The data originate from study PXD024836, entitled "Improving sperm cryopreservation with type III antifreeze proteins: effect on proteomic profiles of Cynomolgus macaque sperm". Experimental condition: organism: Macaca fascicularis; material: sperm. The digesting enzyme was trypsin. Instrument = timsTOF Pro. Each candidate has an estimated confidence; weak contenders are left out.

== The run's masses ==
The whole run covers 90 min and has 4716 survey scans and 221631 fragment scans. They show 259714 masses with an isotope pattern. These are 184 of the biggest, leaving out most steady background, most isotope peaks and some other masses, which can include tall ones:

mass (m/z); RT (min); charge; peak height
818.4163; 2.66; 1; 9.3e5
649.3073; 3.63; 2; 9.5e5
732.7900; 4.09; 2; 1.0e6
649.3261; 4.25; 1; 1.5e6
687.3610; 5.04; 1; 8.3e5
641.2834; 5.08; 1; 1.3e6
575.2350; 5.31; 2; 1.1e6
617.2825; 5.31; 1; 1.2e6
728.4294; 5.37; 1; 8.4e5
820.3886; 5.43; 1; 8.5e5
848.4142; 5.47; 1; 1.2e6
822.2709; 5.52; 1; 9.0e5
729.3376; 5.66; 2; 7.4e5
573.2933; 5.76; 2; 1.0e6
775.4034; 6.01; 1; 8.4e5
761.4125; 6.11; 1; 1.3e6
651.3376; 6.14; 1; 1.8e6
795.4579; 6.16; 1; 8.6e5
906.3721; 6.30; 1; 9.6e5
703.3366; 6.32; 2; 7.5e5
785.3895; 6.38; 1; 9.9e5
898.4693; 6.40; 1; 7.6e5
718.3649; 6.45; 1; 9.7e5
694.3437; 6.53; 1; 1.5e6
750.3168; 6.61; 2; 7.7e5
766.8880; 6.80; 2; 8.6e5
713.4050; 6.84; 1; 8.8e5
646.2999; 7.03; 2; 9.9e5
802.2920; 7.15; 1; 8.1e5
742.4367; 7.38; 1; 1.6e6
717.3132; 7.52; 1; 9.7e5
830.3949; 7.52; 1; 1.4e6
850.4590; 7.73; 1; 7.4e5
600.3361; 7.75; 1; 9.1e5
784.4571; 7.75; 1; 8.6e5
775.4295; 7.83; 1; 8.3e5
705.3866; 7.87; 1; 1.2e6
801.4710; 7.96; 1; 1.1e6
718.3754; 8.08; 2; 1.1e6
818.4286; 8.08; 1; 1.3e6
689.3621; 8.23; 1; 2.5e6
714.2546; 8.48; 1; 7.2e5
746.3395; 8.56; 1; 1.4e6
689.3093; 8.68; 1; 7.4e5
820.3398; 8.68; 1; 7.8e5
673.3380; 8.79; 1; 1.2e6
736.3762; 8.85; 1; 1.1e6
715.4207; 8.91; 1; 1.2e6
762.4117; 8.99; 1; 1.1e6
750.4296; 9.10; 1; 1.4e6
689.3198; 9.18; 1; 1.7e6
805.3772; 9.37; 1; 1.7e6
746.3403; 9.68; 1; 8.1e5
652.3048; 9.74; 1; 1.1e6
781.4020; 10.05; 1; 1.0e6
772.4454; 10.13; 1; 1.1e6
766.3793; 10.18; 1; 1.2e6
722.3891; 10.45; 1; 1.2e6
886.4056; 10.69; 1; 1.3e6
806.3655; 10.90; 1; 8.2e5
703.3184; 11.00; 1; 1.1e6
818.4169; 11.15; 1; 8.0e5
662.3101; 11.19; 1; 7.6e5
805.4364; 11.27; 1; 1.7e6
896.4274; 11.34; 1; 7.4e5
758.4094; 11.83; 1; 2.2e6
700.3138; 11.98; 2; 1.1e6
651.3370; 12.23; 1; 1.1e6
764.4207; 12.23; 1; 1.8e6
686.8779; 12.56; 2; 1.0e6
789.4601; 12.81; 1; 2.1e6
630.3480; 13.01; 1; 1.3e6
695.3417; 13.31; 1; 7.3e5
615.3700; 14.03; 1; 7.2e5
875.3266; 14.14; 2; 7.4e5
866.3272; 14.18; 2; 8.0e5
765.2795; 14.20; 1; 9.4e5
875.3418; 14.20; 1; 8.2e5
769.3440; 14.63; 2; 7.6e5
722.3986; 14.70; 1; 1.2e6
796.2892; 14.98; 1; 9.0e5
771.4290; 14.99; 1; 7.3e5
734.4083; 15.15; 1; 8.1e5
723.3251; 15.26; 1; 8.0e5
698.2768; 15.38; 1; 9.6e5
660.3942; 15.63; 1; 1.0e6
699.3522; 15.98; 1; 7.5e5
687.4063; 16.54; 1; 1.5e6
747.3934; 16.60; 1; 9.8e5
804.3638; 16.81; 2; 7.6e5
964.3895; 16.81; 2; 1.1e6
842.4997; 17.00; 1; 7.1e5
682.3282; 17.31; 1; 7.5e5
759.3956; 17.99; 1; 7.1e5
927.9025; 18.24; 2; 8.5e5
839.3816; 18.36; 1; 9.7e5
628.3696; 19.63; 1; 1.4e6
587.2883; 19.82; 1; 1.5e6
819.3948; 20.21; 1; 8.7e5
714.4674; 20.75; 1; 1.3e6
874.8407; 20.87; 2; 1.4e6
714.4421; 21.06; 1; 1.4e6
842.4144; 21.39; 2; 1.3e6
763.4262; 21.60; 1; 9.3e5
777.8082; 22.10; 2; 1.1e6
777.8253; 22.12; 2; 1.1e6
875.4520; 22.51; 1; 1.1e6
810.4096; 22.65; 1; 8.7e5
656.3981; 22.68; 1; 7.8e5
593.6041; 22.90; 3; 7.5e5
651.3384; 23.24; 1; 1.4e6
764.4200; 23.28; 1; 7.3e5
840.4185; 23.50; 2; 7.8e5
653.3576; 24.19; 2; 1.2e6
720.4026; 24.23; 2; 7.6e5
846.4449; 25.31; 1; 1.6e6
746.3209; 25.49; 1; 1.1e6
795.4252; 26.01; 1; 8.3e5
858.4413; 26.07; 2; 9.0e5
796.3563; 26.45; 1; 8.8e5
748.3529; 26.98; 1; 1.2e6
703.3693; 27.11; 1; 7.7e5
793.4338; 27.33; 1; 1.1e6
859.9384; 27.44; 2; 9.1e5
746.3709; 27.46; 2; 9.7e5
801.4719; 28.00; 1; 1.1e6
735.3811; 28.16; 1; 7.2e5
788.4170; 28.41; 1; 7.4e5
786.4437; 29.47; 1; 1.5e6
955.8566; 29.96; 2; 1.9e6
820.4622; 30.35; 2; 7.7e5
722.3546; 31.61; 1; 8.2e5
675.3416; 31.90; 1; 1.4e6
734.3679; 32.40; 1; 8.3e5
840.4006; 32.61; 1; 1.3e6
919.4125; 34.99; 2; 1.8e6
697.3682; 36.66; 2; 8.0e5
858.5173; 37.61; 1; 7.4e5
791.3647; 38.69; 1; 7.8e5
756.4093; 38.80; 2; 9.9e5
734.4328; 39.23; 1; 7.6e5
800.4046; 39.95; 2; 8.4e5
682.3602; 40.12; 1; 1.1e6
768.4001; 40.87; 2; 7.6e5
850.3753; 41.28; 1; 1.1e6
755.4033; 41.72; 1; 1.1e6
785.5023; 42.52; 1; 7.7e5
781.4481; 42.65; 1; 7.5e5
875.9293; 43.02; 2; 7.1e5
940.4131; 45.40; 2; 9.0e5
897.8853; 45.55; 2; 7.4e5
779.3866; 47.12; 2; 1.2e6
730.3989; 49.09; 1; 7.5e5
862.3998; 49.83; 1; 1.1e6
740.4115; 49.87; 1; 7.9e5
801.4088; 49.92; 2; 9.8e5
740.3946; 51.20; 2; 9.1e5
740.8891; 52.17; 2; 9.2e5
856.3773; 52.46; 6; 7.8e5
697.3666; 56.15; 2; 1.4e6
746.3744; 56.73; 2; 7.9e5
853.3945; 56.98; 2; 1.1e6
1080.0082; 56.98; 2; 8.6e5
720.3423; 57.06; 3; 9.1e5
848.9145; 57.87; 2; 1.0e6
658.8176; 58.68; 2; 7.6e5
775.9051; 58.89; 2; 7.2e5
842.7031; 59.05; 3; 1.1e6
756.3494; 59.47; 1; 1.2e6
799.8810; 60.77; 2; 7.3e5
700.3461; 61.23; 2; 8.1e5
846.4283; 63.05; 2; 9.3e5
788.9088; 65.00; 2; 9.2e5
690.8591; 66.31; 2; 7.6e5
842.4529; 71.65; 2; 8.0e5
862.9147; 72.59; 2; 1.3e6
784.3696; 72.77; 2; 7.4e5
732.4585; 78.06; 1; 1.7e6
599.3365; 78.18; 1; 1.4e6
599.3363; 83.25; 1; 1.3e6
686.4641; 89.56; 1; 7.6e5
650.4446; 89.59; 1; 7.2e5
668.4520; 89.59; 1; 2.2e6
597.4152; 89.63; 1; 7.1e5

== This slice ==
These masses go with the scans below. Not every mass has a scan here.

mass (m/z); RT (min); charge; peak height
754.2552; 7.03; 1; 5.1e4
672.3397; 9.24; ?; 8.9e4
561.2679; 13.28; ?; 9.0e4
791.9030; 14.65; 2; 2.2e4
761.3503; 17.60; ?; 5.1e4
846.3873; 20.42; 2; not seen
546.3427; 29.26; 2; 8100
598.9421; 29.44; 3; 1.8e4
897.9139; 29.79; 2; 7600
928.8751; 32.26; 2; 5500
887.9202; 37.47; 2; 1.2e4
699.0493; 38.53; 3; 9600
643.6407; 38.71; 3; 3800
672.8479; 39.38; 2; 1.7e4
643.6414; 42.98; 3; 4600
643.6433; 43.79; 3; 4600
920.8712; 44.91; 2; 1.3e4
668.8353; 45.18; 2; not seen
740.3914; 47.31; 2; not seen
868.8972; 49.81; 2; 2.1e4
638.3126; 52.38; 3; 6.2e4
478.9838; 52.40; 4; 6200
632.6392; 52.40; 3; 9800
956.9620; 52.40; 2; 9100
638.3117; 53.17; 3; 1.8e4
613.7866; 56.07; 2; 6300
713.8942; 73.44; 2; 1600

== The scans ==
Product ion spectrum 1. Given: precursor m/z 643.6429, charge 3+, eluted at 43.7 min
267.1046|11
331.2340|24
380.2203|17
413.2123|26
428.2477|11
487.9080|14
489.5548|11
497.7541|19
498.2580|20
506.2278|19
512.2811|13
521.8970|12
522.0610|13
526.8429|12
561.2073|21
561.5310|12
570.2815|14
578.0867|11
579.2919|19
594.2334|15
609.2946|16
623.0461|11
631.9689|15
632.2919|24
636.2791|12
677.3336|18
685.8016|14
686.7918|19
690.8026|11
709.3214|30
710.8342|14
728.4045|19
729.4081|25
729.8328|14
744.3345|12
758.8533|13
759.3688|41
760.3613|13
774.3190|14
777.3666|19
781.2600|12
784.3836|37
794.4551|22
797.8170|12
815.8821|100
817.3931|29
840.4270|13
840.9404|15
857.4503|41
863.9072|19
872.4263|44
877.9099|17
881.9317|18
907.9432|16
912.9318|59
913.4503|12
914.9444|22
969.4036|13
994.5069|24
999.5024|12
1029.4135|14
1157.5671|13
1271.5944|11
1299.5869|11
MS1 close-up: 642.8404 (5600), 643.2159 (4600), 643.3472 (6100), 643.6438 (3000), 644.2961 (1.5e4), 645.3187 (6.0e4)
Rank 1: NALNVEMYHEIM[+15.9949]HALK - 99%
Peaks accounted for: 331.23 y3 | 728.40 y6 | 857.45 y7 | 994.51 y8 | 497.75 y8++ | 1157.57 y9 | 579.29 y9++ | 709.32 y11++ | 758.85 y12++ | 815.88 y13++ | 872.43 y14++ | 907.94 y15++ | 413.21 b4 | 512.28 b5 | 840.43 y7-NH3 | 570.28 y9-H2O++ | 1271.59 y10-NH3 | 677.33 y11-CH4SO++ | 863.91 y14-NH3++ | 561.21 internal-EMYH | 498.26 y8++ iso1

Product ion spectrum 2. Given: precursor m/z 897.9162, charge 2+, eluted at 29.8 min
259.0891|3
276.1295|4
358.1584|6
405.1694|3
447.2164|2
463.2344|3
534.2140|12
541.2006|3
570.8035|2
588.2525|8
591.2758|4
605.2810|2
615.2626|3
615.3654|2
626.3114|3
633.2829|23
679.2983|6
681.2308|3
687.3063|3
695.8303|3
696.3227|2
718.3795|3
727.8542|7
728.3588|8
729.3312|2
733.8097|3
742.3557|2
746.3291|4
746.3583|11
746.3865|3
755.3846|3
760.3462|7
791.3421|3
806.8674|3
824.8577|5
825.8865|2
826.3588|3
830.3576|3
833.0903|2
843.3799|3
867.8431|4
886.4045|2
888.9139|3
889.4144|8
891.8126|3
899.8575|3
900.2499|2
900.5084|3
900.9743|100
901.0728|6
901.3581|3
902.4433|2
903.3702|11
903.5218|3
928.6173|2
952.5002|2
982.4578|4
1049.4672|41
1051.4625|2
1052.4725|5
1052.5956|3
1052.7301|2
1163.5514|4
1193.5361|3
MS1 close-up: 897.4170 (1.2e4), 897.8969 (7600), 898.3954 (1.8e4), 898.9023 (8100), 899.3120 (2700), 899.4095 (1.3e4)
Rank 1: FQEEVIPHHSEWEK - 99%
Peaks accounted for: 591.28 y4 | 1049.47 y8 | 695.83 y11++ | 276.13 b2 | 405.17 b3 | 534.21 b4 | 633.28 b5 | 746.36 b6 | 760.35 b12++ | 824.86 b13++ | 687.31 y11-NH3++ | 615.26 b5-H2O | 728.36 b6-H2O | 729.33 b6-NH3 | 605.28 a5 | 888.91 parent-H2O++ | 889.41 parent-NH3++ | 358.16 internal-EEV

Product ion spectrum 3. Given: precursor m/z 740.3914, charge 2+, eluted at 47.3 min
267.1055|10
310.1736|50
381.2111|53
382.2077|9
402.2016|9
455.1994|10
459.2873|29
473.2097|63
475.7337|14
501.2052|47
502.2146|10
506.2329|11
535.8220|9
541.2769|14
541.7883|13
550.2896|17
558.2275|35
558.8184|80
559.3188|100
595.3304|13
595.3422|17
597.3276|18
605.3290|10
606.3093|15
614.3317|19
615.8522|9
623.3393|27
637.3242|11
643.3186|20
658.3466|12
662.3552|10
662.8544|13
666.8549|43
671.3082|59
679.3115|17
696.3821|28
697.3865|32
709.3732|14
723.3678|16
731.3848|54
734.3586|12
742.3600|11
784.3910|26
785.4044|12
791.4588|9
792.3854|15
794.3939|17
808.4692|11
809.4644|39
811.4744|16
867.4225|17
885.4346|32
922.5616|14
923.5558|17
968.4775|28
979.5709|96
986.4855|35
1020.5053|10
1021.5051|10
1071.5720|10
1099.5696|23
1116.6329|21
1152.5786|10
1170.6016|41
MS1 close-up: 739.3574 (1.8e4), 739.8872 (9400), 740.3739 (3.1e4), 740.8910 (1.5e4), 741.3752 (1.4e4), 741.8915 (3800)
Rank 1: FSEHGLLTTIAYK - 50% / FSEHGLLTTLAYK - 50%
Peaks accounted for (top candidate): 310.17 y2 | 381.21 y3 | 595.34 y5 | 696.38 y6 | 809.46 y7 | 922.56 y8 | 979.57 y9 | 1116.63 y10 | 558.82 y10++ | 623.34 y11++ | 666.85 y12++ | 501.21 b4 | 558.23 b5 | 671.31 b6 | 784.39 b7 | 885.43 b8 | 986.49 b9 | 1099.57 b10 | 550.29 b10++ | 1170.60 b11 | 791.46 y7-H2O | 614.33 y11-H2O++ | 658.35 y12-NH3++ | 867.42 b8-H2O | 968.48 b9-H2O | 541.28 b10-H2O++ | 1152.58 b11-H2O | 473.21 a4 | 643.32 a6 | 1071.57 a10 | 731.38 parent-H2O++ | 267.11 internal-EH | 559.32 y10++ iso1

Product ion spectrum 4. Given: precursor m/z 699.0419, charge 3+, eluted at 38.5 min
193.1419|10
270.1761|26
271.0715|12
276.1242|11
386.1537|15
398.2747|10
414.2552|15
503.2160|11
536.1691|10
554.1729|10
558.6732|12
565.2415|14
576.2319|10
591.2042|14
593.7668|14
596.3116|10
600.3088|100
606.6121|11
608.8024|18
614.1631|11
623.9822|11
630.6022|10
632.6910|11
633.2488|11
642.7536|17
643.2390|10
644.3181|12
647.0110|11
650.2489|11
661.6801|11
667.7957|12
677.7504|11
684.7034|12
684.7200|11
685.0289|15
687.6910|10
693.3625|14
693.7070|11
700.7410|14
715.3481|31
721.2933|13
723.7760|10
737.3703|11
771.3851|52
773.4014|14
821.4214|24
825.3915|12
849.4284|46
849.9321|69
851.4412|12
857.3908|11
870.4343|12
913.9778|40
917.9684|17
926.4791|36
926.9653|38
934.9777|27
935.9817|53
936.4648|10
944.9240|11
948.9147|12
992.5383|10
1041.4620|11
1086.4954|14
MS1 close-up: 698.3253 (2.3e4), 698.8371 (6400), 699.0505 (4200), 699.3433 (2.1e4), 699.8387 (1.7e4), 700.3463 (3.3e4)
Rank 1: LIK[+43.0058]GVIVDKDFSHPQMPK - 40% / other - 60%
Peaks accounted for: 600.31 y5 | 737.37 y6 | 1086.50 y9 | 771.39 y13++ | 849.43 y15++ | 934.98 y16++ | 398.27 b3 | 926.48 b16++ | 917.97 b16-NH3++ | 693.36 parent-NH3+++ | 270.18 internal-GVI | 849.93 y15++ iso1

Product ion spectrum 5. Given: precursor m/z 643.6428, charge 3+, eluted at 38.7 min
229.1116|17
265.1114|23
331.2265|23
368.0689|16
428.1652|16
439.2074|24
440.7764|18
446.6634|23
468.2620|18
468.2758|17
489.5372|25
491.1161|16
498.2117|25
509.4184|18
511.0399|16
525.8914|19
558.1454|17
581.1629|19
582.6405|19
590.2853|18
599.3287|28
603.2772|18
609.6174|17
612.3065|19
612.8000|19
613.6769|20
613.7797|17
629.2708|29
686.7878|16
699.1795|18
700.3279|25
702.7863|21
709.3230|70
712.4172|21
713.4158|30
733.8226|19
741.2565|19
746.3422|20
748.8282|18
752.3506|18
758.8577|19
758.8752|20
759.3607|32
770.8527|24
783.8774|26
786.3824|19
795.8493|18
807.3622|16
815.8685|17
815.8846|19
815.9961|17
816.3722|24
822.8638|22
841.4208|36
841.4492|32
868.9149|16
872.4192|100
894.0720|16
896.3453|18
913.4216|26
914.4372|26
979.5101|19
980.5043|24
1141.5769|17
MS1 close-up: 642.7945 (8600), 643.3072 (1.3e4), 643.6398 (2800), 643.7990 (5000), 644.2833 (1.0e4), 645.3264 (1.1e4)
The same precursor as scan 1, but 5 min earlier. A modification may sit on another residue here, which would move the fragments between the two sites. The peaks in common include scan 1's y3, y11++, y13++ and y14++.
Rank 1: NALNVEM[+15.9949]YHEIMHALK - 99%
Peaks accounted for: 331.23 y3 | 599.33 y5 | 712.42 y6 | 841.45 y7 | 1141.58 y9 | 709.32 y11++ | 758.88 y12++ | 815.88 y13++ | 872.42 y14++ | 700.33 y11-H2O++ | 807.36 y13-NH3++

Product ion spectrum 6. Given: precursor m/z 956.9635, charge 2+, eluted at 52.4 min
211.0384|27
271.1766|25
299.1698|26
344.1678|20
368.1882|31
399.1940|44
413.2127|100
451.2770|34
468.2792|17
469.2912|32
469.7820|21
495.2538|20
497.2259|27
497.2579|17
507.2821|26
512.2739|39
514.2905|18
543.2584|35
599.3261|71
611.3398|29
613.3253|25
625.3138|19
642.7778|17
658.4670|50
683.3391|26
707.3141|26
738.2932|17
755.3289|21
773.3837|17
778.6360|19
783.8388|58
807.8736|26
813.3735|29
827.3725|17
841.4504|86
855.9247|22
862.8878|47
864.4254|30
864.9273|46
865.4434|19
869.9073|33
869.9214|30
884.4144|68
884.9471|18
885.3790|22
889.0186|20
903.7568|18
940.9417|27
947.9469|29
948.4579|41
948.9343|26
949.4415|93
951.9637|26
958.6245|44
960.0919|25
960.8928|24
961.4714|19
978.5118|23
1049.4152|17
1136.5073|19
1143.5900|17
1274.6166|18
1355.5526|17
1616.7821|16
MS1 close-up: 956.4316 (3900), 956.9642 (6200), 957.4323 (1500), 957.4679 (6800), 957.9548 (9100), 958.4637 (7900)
Relative to scan 5, the neutral mass is about 15.99 Da lighter. Recurring here: scan 5's y5 and y7. Shifted by that mass, divided by the ion's charge: that scan's y13++ to 807.87, y14++ to 864.43.
Rank 1: NALNVEMYHEIMHALK - 99%
Peaks accounted for: 599.33 y5 | 841.45 y7 | 978.51 y8 | 807.87 y13++ | 864.43 y14++ | 299.17 b3 | 413.21 b4 | 512.27 b5 | 827.37 b14++ | 961.47 y8-NH3 | 855.92 y14-NH3++ | 495.25 b5-NH3 | 755.33 b7-NH3 | 271.18 a3 | 947.95 parent-H2O++ | 948.46 parent-NH3++ | 864.93 y14++ iso1

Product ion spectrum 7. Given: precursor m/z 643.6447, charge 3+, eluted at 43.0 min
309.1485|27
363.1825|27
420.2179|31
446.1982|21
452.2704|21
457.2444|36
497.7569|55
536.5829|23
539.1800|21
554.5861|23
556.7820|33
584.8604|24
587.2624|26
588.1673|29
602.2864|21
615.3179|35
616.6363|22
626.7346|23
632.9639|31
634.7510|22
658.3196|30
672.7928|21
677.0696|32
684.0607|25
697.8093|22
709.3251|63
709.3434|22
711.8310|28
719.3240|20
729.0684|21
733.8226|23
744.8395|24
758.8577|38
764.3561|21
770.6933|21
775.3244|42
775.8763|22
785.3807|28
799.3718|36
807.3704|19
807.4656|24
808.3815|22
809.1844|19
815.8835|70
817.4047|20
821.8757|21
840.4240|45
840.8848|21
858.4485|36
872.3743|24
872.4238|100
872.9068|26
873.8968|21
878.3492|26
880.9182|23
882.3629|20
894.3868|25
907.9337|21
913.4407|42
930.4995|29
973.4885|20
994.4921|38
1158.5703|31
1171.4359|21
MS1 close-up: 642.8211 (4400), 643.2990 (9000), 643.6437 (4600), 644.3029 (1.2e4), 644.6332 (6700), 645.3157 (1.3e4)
The same precursor as scan 1. Shared peaks include scan 1's y8, y8++, y11++, y12++, y13++, y14++ and y15++.
Rank 1: NALNVEMYHEIM[+15.9949]HALK - 90%
Peaks accounted for: 615.32 y5 | 994.49 y8 | 497.76 y8++ | 709.33 y11++ | 758.86 y12++ | 815.88 y13++ | 872.42 y14++ | 907.93 y15++ | 840.42 y7-NH3 | 420.22 y7-H2O++ | 930.50 y8-CH4SO | 807.37 y13-NH3++

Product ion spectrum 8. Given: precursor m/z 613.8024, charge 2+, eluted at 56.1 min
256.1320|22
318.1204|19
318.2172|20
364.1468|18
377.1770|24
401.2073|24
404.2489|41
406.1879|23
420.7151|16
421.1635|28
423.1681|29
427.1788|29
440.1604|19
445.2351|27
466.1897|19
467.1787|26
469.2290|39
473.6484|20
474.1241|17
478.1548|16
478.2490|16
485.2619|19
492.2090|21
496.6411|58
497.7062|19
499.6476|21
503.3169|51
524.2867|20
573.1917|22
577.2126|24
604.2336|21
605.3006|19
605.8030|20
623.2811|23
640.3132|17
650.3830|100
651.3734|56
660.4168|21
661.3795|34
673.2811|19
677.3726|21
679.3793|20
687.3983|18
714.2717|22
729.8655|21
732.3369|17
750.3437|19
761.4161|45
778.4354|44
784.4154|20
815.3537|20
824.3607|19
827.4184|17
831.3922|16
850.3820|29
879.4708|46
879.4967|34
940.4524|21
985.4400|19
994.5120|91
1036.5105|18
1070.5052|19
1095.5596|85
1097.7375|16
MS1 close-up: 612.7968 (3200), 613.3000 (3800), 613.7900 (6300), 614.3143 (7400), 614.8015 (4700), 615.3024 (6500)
Rank 1: MTDTQFVSAVK - 99%
Peaks accounted for: 404.25 y4 | 503.32 y5 | 650.38 y6 | 778.44 y7 | 879.50 y8 | 994.51 y9 | 1095.56 y10 | 761.42 y7-NH3 | 605.30 parent-NH3++ | 377.18 internal-TQF | 492.21 internal-DTQF | 605.80 parent-NH3++ iso1

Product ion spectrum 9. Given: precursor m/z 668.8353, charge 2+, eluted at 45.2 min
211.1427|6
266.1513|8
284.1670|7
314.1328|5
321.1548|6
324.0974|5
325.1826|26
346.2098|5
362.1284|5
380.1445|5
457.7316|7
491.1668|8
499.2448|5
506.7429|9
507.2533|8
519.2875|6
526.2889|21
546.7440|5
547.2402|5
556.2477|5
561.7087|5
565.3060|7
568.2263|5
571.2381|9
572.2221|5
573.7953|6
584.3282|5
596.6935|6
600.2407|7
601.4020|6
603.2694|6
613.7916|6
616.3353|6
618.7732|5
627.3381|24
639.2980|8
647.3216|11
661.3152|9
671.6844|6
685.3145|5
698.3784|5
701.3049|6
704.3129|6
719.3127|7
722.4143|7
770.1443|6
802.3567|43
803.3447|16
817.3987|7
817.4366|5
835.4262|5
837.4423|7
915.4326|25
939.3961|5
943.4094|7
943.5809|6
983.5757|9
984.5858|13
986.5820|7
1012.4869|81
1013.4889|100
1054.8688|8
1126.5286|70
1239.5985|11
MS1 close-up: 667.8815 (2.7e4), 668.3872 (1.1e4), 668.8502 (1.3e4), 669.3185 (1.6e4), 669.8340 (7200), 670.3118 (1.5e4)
Rank 1: PINPLYDTEFK - 99%
Peaks accounted for: 639.30 y5 | 802.36 y6 | 915.43 y7 | 1012.49 y8 | 506.74 y8++ | 1126.53 y9 | 1239.60 y10 | 211.14 b2 | 325.18 b3 | 698.38 b6 | 719.31 internal-PLYDTE | 1013.49 y8 iso1

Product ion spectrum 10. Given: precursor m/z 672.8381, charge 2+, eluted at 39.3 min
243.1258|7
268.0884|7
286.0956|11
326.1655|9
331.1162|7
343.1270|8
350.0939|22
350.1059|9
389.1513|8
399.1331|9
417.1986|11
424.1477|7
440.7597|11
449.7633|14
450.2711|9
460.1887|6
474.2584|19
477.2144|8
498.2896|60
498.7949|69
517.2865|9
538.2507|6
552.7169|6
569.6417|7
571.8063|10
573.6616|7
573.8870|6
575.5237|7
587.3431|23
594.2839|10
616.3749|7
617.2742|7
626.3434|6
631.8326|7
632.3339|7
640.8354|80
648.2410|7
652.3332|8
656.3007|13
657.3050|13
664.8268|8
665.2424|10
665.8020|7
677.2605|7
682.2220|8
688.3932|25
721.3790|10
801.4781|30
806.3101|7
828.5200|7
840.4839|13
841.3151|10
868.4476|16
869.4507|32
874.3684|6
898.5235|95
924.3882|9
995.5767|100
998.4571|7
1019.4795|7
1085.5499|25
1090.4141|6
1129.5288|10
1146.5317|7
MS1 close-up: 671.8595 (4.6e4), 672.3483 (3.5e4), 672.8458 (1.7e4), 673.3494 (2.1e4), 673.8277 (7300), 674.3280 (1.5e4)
Rank 1: SDM[+15.9949]PPLTLEGIR - 99%
Peaks accounted for: 474.26 y4 | 587.34 y5 | 688.39 y6 | 801.48 y7 | 898.52 y8 | 449.76 y8++ | 995.58 y9 | 498.29 y9++ | 571.81 y10++ | 350.11 b3 | 440.76 y8-H2O++ | 640.84 parent-CH4SO++ | 498.79 y9++ iso1

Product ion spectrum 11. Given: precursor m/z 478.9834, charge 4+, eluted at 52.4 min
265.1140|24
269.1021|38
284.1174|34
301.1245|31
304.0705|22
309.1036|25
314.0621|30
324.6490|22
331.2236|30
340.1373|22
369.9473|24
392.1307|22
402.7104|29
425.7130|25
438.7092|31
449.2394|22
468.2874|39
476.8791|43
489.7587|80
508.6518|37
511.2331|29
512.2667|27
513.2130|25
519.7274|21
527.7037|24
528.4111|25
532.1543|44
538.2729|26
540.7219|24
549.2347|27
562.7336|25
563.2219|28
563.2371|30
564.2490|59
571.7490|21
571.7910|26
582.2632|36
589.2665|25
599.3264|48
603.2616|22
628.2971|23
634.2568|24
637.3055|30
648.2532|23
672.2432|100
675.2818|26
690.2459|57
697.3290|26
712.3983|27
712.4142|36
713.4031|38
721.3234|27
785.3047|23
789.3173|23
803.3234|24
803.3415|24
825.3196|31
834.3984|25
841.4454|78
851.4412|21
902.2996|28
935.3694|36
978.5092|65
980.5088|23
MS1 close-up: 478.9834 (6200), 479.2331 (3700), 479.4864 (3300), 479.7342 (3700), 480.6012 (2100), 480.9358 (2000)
Same neutral mass as scan 6, in a different charge state and at about the same time. Shared peaks include that scan's y5, y7 and y8.
Rank 1: NALNVEMYHEIMHALK - 90%
Peaks accounted for: 468.29 y4 | 599.33 y5 | 712.41 y6 | 841.45 y7 | 978.51 y8 | 489.76 y8++ | 628.30 y10-NH3++

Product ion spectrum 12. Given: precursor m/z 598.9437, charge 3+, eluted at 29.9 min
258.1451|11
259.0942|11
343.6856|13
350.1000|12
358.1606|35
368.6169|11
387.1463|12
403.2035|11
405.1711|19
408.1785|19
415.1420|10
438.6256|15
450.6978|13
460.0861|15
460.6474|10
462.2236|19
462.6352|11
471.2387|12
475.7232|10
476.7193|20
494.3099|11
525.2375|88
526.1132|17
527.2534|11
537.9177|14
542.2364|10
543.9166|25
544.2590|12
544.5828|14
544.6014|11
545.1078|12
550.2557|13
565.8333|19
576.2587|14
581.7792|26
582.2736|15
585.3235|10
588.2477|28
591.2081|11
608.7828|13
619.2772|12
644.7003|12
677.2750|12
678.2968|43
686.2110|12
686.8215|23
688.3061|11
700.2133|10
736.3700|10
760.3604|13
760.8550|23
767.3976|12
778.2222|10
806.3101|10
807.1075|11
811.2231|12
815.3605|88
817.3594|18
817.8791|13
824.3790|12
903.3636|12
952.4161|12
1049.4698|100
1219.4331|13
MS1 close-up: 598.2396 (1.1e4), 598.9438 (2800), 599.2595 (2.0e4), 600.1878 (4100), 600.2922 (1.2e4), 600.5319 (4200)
Rank 1: FQEEVIPHHSEWEK - 99%
Peaks accounted for: 462.22 y3 | 678.30 y5 | 815.36 y6 | 408.18 y6++ | 952.42 y7 | 476.72 y7++ | 1049.47 y8 | 525.24 y8++ | 581.78 y9++ | 760.36 y12++ | 824.38 y13++ | 405.17 b3 | 258.15 y2-H2O | 686.82 y11-H2O++ | 550.26 b9-H2O++ | 387.15 internal-QEE | 471.24 internal-EEVI | 588.25 internal-PHHSE

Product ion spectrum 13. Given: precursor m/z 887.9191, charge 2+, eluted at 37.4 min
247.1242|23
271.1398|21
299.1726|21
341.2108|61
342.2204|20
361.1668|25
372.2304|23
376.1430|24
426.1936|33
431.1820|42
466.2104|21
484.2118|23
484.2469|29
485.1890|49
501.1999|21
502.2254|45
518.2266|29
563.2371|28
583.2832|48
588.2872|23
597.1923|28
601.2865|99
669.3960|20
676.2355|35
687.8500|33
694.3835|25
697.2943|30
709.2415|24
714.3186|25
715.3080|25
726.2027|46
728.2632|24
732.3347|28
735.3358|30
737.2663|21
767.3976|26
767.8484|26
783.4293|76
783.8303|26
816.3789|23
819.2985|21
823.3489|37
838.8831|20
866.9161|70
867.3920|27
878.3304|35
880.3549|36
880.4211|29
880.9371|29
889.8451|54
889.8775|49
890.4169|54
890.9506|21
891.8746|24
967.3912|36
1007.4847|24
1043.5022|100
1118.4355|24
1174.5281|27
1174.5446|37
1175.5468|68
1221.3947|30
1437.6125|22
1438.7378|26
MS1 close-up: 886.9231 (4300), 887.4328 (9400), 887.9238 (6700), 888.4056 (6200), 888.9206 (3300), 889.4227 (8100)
Rank 1: SGK[+43.0058]DAVMEMNSIQPPK - 40% / other - 60%
Peaks accounted for: 341.21 y3 | 669.40 y6 | 783.43 y7 | 1043.50 y9 | 1174.54 y10 | 431.18 b4 | 502.23 b5 | 601.29 b6 | 732.33 b7 | 484.21 b5-H2O | 485.19 b5-NH3 | 583.28 b6-H2O | 714.32 b7-H2O | 715.31 b7-NH3

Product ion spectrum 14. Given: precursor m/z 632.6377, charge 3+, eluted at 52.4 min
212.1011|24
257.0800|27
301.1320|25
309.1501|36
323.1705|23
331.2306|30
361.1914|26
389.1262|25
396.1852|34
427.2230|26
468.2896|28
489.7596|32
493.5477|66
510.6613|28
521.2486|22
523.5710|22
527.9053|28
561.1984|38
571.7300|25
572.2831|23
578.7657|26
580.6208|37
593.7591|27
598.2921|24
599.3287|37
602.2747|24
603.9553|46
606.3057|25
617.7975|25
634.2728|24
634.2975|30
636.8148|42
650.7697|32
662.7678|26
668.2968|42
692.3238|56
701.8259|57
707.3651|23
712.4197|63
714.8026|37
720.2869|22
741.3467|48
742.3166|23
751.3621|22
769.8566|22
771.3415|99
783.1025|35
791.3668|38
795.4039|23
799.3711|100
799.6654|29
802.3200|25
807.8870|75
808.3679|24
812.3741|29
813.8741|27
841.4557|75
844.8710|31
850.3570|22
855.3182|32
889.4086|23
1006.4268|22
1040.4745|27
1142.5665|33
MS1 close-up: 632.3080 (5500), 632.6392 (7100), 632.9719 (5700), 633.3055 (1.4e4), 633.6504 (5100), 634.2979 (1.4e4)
Rank 1: N[-17.0265]ALNVEMYHEIMHALK - 40% / NALN[-17.0265]VEMYHEIMHALK - 35% / other - 25%
Peaks accounted for (top candidate): 331.23 y3 | 468.29 y4 | 599.33 y5 | 712.42 y6 | 841.46 y7 | 489.76 y8++ | 636.81 y10++ | 807.89 y13++ | 396.19 b4 | 692.32 y11-H2O++ | 799.37 y13-NH3++

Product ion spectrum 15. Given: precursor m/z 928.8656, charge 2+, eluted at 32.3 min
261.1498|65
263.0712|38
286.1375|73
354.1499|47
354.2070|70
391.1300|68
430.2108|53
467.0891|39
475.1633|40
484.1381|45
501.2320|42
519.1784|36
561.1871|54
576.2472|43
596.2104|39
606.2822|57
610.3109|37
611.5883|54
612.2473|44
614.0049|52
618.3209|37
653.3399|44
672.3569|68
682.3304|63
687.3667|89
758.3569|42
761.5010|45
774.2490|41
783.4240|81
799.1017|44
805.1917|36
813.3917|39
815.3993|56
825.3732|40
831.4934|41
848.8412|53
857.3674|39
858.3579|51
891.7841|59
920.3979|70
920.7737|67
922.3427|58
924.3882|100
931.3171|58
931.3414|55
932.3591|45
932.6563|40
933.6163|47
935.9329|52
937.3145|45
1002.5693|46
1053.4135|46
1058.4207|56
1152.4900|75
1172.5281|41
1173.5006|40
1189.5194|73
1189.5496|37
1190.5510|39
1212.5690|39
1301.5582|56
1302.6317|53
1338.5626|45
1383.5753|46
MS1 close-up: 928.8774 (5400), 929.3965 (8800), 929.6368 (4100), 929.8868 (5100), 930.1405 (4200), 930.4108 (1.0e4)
Rank 1: DM[+15.9949]QQDAVDC[+57.0215]ATQAMEK - 45% / other - 55%
Peaks accounted for: 606.28 y5 | 1053.41 y9 | 1152.49 y10 | 1338.56 y12 | 263.07 b2 | 391.13 b3 | 519.18 b4 | 920.40 y8-H2O

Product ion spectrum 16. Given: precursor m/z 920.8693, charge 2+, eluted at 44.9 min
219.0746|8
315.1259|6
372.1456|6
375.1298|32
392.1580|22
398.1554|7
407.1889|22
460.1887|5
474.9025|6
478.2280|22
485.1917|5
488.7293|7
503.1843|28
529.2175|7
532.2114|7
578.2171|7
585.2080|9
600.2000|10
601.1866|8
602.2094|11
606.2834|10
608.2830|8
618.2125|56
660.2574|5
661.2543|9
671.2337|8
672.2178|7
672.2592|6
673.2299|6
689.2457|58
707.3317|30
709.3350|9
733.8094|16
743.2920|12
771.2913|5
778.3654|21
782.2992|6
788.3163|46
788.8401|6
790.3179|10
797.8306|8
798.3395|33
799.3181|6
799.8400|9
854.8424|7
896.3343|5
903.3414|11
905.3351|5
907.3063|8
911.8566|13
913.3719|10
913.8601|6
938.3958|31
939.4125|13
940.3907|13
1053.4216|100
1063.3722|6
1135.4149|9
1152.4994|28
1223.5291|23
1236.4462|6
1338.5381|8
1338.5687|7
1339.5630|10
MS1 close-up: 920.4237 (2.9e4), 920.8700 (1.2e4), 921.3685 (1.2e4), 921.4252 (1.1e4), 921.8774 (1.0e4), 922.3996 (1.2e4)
Rank 1: DMQQDAVDC[+57.0215]ATQAMEK - 99%
Peaks accounted for: 407.19 y3 | 478.23 y4 | 606.28 y5 | 707.33 y6 | 778.37 y7 | 938.40 y8 | 1053.42 y9 | 1152.50 y10 | 1223.53 y11 | 1338.54 y12 | 733.81 y13++ | 797.83 y14++ | 375.13 b3 | 503.18 b4 | 618.21 b5 | 689.25 b6 | 788.32 b7 | 903.34 b8 | 1063.37 b9 | 788.84 y14-H2O++ | 854.84 y15-NH3++ | 600.20 b5-H2O | 601.19 b5-NH3 | 671.23 b6-H2O | 672.22 b6-NH3 | 771.29 b7-NH3 | 219.07 a2 | 661.25 a6 | 911.86 parent-H2O++ | 315.13 internal-QDA | 372.15 internal-QQD

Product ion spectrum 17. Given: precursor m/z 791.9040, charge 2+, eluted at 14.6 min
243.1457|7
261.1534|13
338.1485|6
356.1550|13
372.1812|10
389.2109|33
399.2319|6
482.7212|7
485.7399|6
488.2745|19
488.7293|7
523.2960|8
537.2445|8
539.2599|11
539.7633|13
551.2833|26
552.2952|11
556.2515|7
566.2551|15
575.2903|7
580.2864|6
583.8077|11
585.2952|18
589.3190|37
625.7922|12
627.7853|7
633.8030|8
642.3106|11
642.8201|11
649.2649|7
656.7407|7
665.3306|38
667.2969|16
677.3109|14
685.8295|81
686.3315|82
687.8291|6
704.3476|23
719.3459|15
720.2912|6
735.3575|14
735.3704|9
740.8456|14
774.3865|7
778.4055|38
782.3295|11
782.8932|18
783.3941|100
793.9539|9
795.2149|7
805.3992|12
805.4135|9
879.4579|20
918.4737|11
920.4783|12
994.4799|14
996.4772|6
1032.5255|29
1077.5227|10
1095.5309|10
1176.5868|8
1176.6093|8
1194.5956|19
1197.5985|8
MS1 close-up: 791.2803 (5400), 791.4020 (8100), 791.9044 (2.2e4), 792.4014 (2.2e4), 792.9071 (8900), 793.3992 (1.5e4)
Rank 1: IVSNHNLTDTVQNK - 99%
Peaks accounted for: 261.15 y2 | 389.21 y3 | 488.27 y4 | 589.32 y5 | 704.35 y6 | 805.40 y7 | 918.47 y8 | 1032.53 y9 | 585.30 y10++ | 642.31 y11++ | 685.83 y12++ | 735.37 y13++ | 551.28 b5 | 665.33 b6 | 778.41 b7 | 879.46 b8 | 994.48 b9 | 1095.53 b10 | 1194.60 b11 | 372.18 y3-NH3 | 686.33 y6-H2O | 633.80 y11-NH3++ | 677.31 y12-NH3++ | 1077.52 b10-H2O | 539.26 b10-H2O++ | 539.76 b10-NH3++ | 1176.61 b11-H2O | 523.30 a5 | 782.89 parent-H2O++ | 783.39 parent-NH3++

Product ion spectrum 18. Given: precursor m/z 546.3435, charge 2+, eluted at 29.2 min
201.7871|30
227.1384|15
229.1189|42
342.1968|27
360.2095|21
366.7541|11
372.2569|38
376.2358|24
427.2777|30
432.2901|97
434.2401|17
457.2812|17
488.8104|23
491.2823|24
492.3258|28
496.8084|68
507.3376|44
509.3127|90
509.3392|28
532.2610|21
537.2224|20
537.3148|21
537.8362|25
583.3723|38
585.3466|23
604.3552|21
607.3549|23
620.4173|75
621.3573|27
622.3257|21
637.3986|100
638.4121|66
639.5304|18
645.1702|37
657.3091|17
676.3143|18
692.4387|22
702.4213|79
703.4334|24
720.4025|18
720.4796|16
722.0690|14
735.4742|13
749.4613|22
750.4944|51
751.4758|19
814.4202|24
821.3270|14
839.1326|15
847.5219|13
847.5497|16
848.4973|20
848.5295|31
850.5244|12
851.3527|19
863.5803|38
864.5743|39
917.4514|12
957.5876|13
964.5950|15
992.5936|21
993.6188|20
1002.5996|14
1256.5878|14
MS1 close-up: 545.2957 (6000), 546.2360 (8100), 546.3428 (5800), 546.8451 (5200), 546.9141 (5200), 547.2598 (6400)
Rank 1: VELLKHKPK - 99%
Peaks accounted for: 372.26 y3 | 509.31 y4 | 637.40 y5 | 750.49 y6 | 863.58 y7 | 432.29 y7++ | 496.81 y8++ | 229.12 b2 | 342.20 b3 | 583.37 b5 | 848.53 b7 | 227.14 y2-NH3 | 702.42 b6-H2O | 537.84 parent-NH3++ | 492.33 internal-LLKH | 507.34 internal-LKHK

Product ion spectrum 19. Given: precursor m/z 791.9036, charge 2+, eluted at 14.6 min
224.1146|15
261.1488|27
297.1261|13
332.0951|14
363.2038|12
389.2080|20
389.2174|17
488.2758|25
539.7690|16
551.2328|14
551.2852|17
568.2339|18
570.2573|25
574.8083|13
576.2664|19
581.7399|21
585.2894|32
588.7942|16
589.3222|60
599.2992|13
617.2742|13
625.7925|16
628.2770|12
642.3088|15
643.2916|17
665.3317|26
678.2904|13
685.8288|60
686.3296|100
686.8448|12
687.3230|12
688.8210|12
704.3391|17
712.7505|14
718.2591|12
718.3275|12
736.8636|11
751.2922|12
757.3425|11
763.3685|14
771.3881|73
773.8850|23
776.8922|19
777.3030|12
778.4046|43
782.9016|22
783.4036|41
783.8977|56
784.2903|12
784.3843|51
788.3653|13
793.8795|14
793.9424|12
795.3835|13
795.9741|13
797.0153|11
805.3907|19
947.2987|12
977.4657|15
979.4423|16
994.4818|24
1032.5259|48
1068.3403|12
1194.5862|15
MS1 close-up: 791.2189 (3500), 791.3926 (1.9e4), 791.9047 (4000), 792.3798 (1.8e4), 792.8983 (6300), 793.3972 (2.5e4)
The same precursor as scan 17 and at about the same time. Recurring here: scan 17's y4, y5, y6, y7, y9, y10++, y11++ and y12++.
Rank 1: IVSNHNLTDTVQNK - 99%
Peaks accounted for: 261.15 y2 | 389.21 y3 | 488.28 y4 | 589.32 y5 | 704.34 y6 | 805.39 y7 | 1032.53 y9 | 585.29 y10++ | 642.31 y11++ | 685.83 y12++ | 551.29 b5 | 665.33 b6 | 778.40 b7 | 994.48 b9 | 1194.59 b11 | 686.33 y6-H2O | 687.32 y6-NH3 | 788.37 y7-NH3 | 977.47 b9-NH3 | 588.79 b11-H2O++ | 782.90 parent-H2O++ | 783.40 parent-H2O++ iso1

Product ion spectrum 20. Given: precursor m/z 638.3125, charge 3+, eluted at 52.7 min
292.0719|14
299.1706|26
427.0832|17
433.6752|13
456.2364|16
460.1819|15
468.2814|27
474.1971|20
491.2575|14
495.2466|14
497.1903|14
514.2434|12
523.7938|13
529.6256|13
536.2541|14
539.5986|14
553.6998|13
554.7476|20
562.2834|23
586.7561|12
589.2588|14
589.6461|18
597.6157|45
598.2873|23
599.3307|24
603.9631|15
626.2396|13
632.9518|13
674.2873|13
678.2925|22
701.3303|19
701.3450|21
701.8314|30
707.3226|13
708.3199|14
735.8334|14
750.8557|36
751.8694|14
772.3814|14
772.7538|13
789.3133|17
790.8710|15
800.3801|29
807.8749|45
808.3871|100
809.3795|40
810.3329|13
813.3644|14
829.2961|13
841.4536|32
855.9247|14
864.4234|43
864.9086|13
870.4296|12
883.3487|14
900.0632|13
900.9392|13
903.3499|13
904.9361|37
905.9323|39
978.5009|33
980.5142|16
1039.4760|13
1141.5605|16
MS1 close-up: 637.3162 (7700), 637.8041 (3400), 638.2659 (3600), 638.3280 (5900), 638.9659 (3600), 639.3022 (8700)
The same neutral mass as scan 6, in a different charge state and at about the same time. Shared peaks include scan 6's b3, y5, y7, y8, y13++ and y14++.
Rank 1: NALNVEMYHEIMHALK - 99%
Peaks accounted for: 468.28 y4 | 599.33 y5 | 841.45 y7 | 978.50 y8 | 1141.56 y9 | 701.33 y11++ | 750.86 y12++ | 807.87 y13++ | 864.42 y14++ | 299.17 b3 | 562.28 y9-H2O++ | 855.92 y14-NH3++ | 495.25 b5-NH3 | 474.20 internal-NVEM | 701.83 y11++ iso1

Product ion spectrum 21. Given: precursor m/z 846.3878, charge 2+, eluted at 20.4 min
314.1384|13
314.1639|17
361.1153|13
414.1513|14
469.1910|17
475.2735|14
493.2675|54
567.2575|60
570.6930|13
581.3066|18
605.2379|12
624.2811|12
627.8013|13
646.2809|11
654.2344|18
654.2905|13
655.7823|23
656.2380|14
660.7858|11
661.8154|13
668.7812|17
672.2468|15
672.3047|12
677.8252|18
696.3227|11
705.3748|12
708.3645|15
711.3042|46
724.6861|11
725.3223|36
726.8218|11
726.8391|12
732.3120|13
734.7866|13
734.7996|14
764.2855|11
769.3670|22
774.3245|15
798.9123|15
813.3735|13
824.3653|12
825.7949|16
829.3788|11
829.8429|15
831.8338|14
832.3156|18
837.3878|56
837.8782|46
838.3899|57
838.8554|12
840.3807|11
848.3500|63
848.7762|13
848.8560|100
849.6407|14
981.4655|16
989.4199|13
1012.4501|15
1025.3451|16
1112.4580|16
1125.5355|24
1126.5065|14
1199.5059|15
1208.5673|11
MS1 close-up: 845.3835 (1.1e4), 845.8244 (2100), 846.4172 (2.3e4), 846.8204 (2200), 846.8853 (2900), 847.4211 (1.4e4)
Rank 1: ELLHSQC[+57.0215]LGSPC[+57.0215]YK - 99%
Peaks accounted for: 567.26 y4 | 654.29 y5 | 711.30 y6 | 1112.46 y9 | 1199.51 y10 | 668.78 y11++ | 725.32 y12++ | 493.27 b4 | 708.36 b6 | 981.47 b8 | 1125.54 b10 | 475.27 b4-H2O | 837.39 parent-H2O++ | 837.88 parent-NH3++

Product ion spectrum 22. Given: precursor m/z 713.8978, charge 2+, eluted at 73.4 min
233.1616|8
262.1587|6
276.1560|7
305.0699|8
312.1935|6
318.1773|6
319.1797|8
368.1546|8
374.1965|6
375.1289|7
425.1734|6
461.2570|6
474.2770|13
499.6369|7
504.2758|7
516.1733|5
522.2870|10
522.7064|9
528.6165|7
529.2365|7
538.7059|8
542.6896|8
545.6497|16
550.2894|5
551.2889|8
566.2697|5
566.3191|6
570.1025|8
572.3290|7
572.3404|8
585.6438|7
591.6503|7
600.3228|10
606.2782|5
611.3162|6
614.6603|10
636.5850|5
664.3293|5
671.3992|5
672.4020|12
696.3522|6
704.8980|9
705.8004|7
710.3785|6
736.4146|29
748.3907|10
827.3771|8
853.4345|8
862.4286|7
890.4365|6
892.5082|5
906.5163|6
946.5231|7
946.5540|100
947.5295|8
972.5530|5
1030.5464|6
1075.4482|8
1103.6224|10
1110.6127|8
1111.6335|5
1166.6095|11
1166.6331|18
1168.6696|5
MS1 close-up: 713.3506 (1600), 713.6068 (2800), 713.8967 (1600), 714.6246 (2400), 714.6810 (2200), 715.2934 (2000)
Rank 1: FIGYPITLFVEK - 99%
Peaks accounted for: 276.16 y2 | 522.29 y4 | 736.41 y6 | 946.55 y8 | 1166.63 y10 | 318.18 b3 | 504.28 y4-H2O | 233.16 a2 | 704.90 parent-H2O++ | 572.34 internal-PITLF

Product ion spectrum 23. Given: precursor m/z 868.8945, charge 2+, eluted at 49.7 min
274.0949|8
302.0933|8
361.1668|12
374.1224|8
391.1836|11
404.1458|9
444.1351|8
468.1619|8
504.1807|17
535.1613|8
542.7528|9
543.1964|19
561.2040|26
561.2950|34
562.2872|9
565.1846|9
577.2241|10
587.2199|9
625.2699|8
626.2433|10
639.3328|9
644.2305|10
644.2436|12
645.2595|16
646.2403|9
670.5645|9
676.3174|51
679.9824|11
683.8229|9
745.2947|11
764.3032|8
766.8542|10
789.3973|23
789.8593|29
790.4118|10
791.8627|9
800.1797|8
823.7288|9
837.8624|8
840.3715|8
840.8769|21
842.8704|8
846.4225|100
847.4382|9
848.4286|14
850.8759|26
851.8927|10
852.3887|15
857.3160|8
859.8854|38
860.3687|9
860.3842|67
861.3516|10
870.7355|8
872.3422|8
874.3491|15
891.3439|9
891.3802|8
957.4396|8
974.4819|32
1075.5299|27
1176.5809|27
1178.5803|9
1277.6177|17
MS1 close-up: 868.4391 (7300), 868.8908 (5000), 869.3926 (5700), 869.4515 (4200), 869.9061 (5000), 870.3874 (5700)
Rank 1: GTDGETTTQGLDGLSER - 99%
Peaks accounted for: 391.18 y3 | 561.30 y5 | 676.32 y6 | 789.40 y7 | 846.42 y8 | 974.48 y9 | 1075.53 y10 | 1176.58 y11 | 1277.62 y12 | 789.86 y15++ | 840.37 y16++ | 561.20 b6 | 891.38 b9 | 957.44 y9-NH3 | 543.20 b6-H2O | 644.24 b7-H2O | 745.29 b8-H2O | 874.35 b9-NH3 | 859.89 parent-H2O++ | 860.38 parent-NH3++ | 302.09 internal-DGE

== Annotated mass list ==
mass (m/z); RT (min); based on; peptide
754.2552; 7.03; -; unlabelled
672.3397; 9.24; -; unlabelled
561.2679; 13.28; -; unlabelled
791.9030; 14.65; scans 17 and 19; IVSNHNLTDTVQNK
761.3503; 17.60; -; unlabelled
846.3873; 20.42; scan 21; ELLHSQC[+57.0215]LGSPC[+57.0215]YK
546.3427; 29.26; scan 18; VELLKHKPK
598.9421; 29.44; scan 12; FQEEVIPHHSEWEK
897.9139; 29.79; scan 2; FQEEVIPHHSEWEK
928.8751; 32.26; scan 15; DM[+15.9949]QQDAVDC[+57.0215]ATQAMEK (only a guess)
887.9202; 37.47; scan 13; SGK[+43.0058]DAVMEMNSIQPPK (only a guess)
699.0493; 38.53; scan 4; LIK[+43.0058]GVIVDKDFSHPQMPK (only a guess)
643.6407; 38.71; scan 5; NALNVEM[+15.9949]YHEIMHALK
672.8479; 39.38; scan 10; SDM[+15.9949]PPLTLEGIR
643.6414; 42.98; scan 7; NALNVEMYHEIM[+15.9949]HALK
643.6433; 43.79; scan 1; NALNVEMYHEIM[+15.9949]HALK
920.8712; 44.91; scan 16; DMQQDAVDC[+57.0215]ATQAMEK
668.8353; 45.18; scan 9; PINPLYDTEFK
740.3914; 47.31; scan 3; FSEHGLLTTIAYK (I or L uncertain)
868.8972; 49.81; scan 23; GTDGETTTQGLDGLSER
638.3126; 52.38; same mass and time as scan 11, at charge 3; NALNVEMYHEIMHALK
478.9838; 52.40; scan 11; NALNVEMYHEIMHALK
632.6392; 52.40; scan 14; N[-17.0265]ALNVEMYHEIMHALK (only a guess)
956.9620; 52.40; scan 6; NALNVEMYHEIMHALK
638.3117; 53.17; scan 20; NALNVEMYHEIMHALK
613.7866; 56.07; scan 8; MTDTQFVSAVK
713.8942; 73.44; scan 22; FIGYPITLFVEK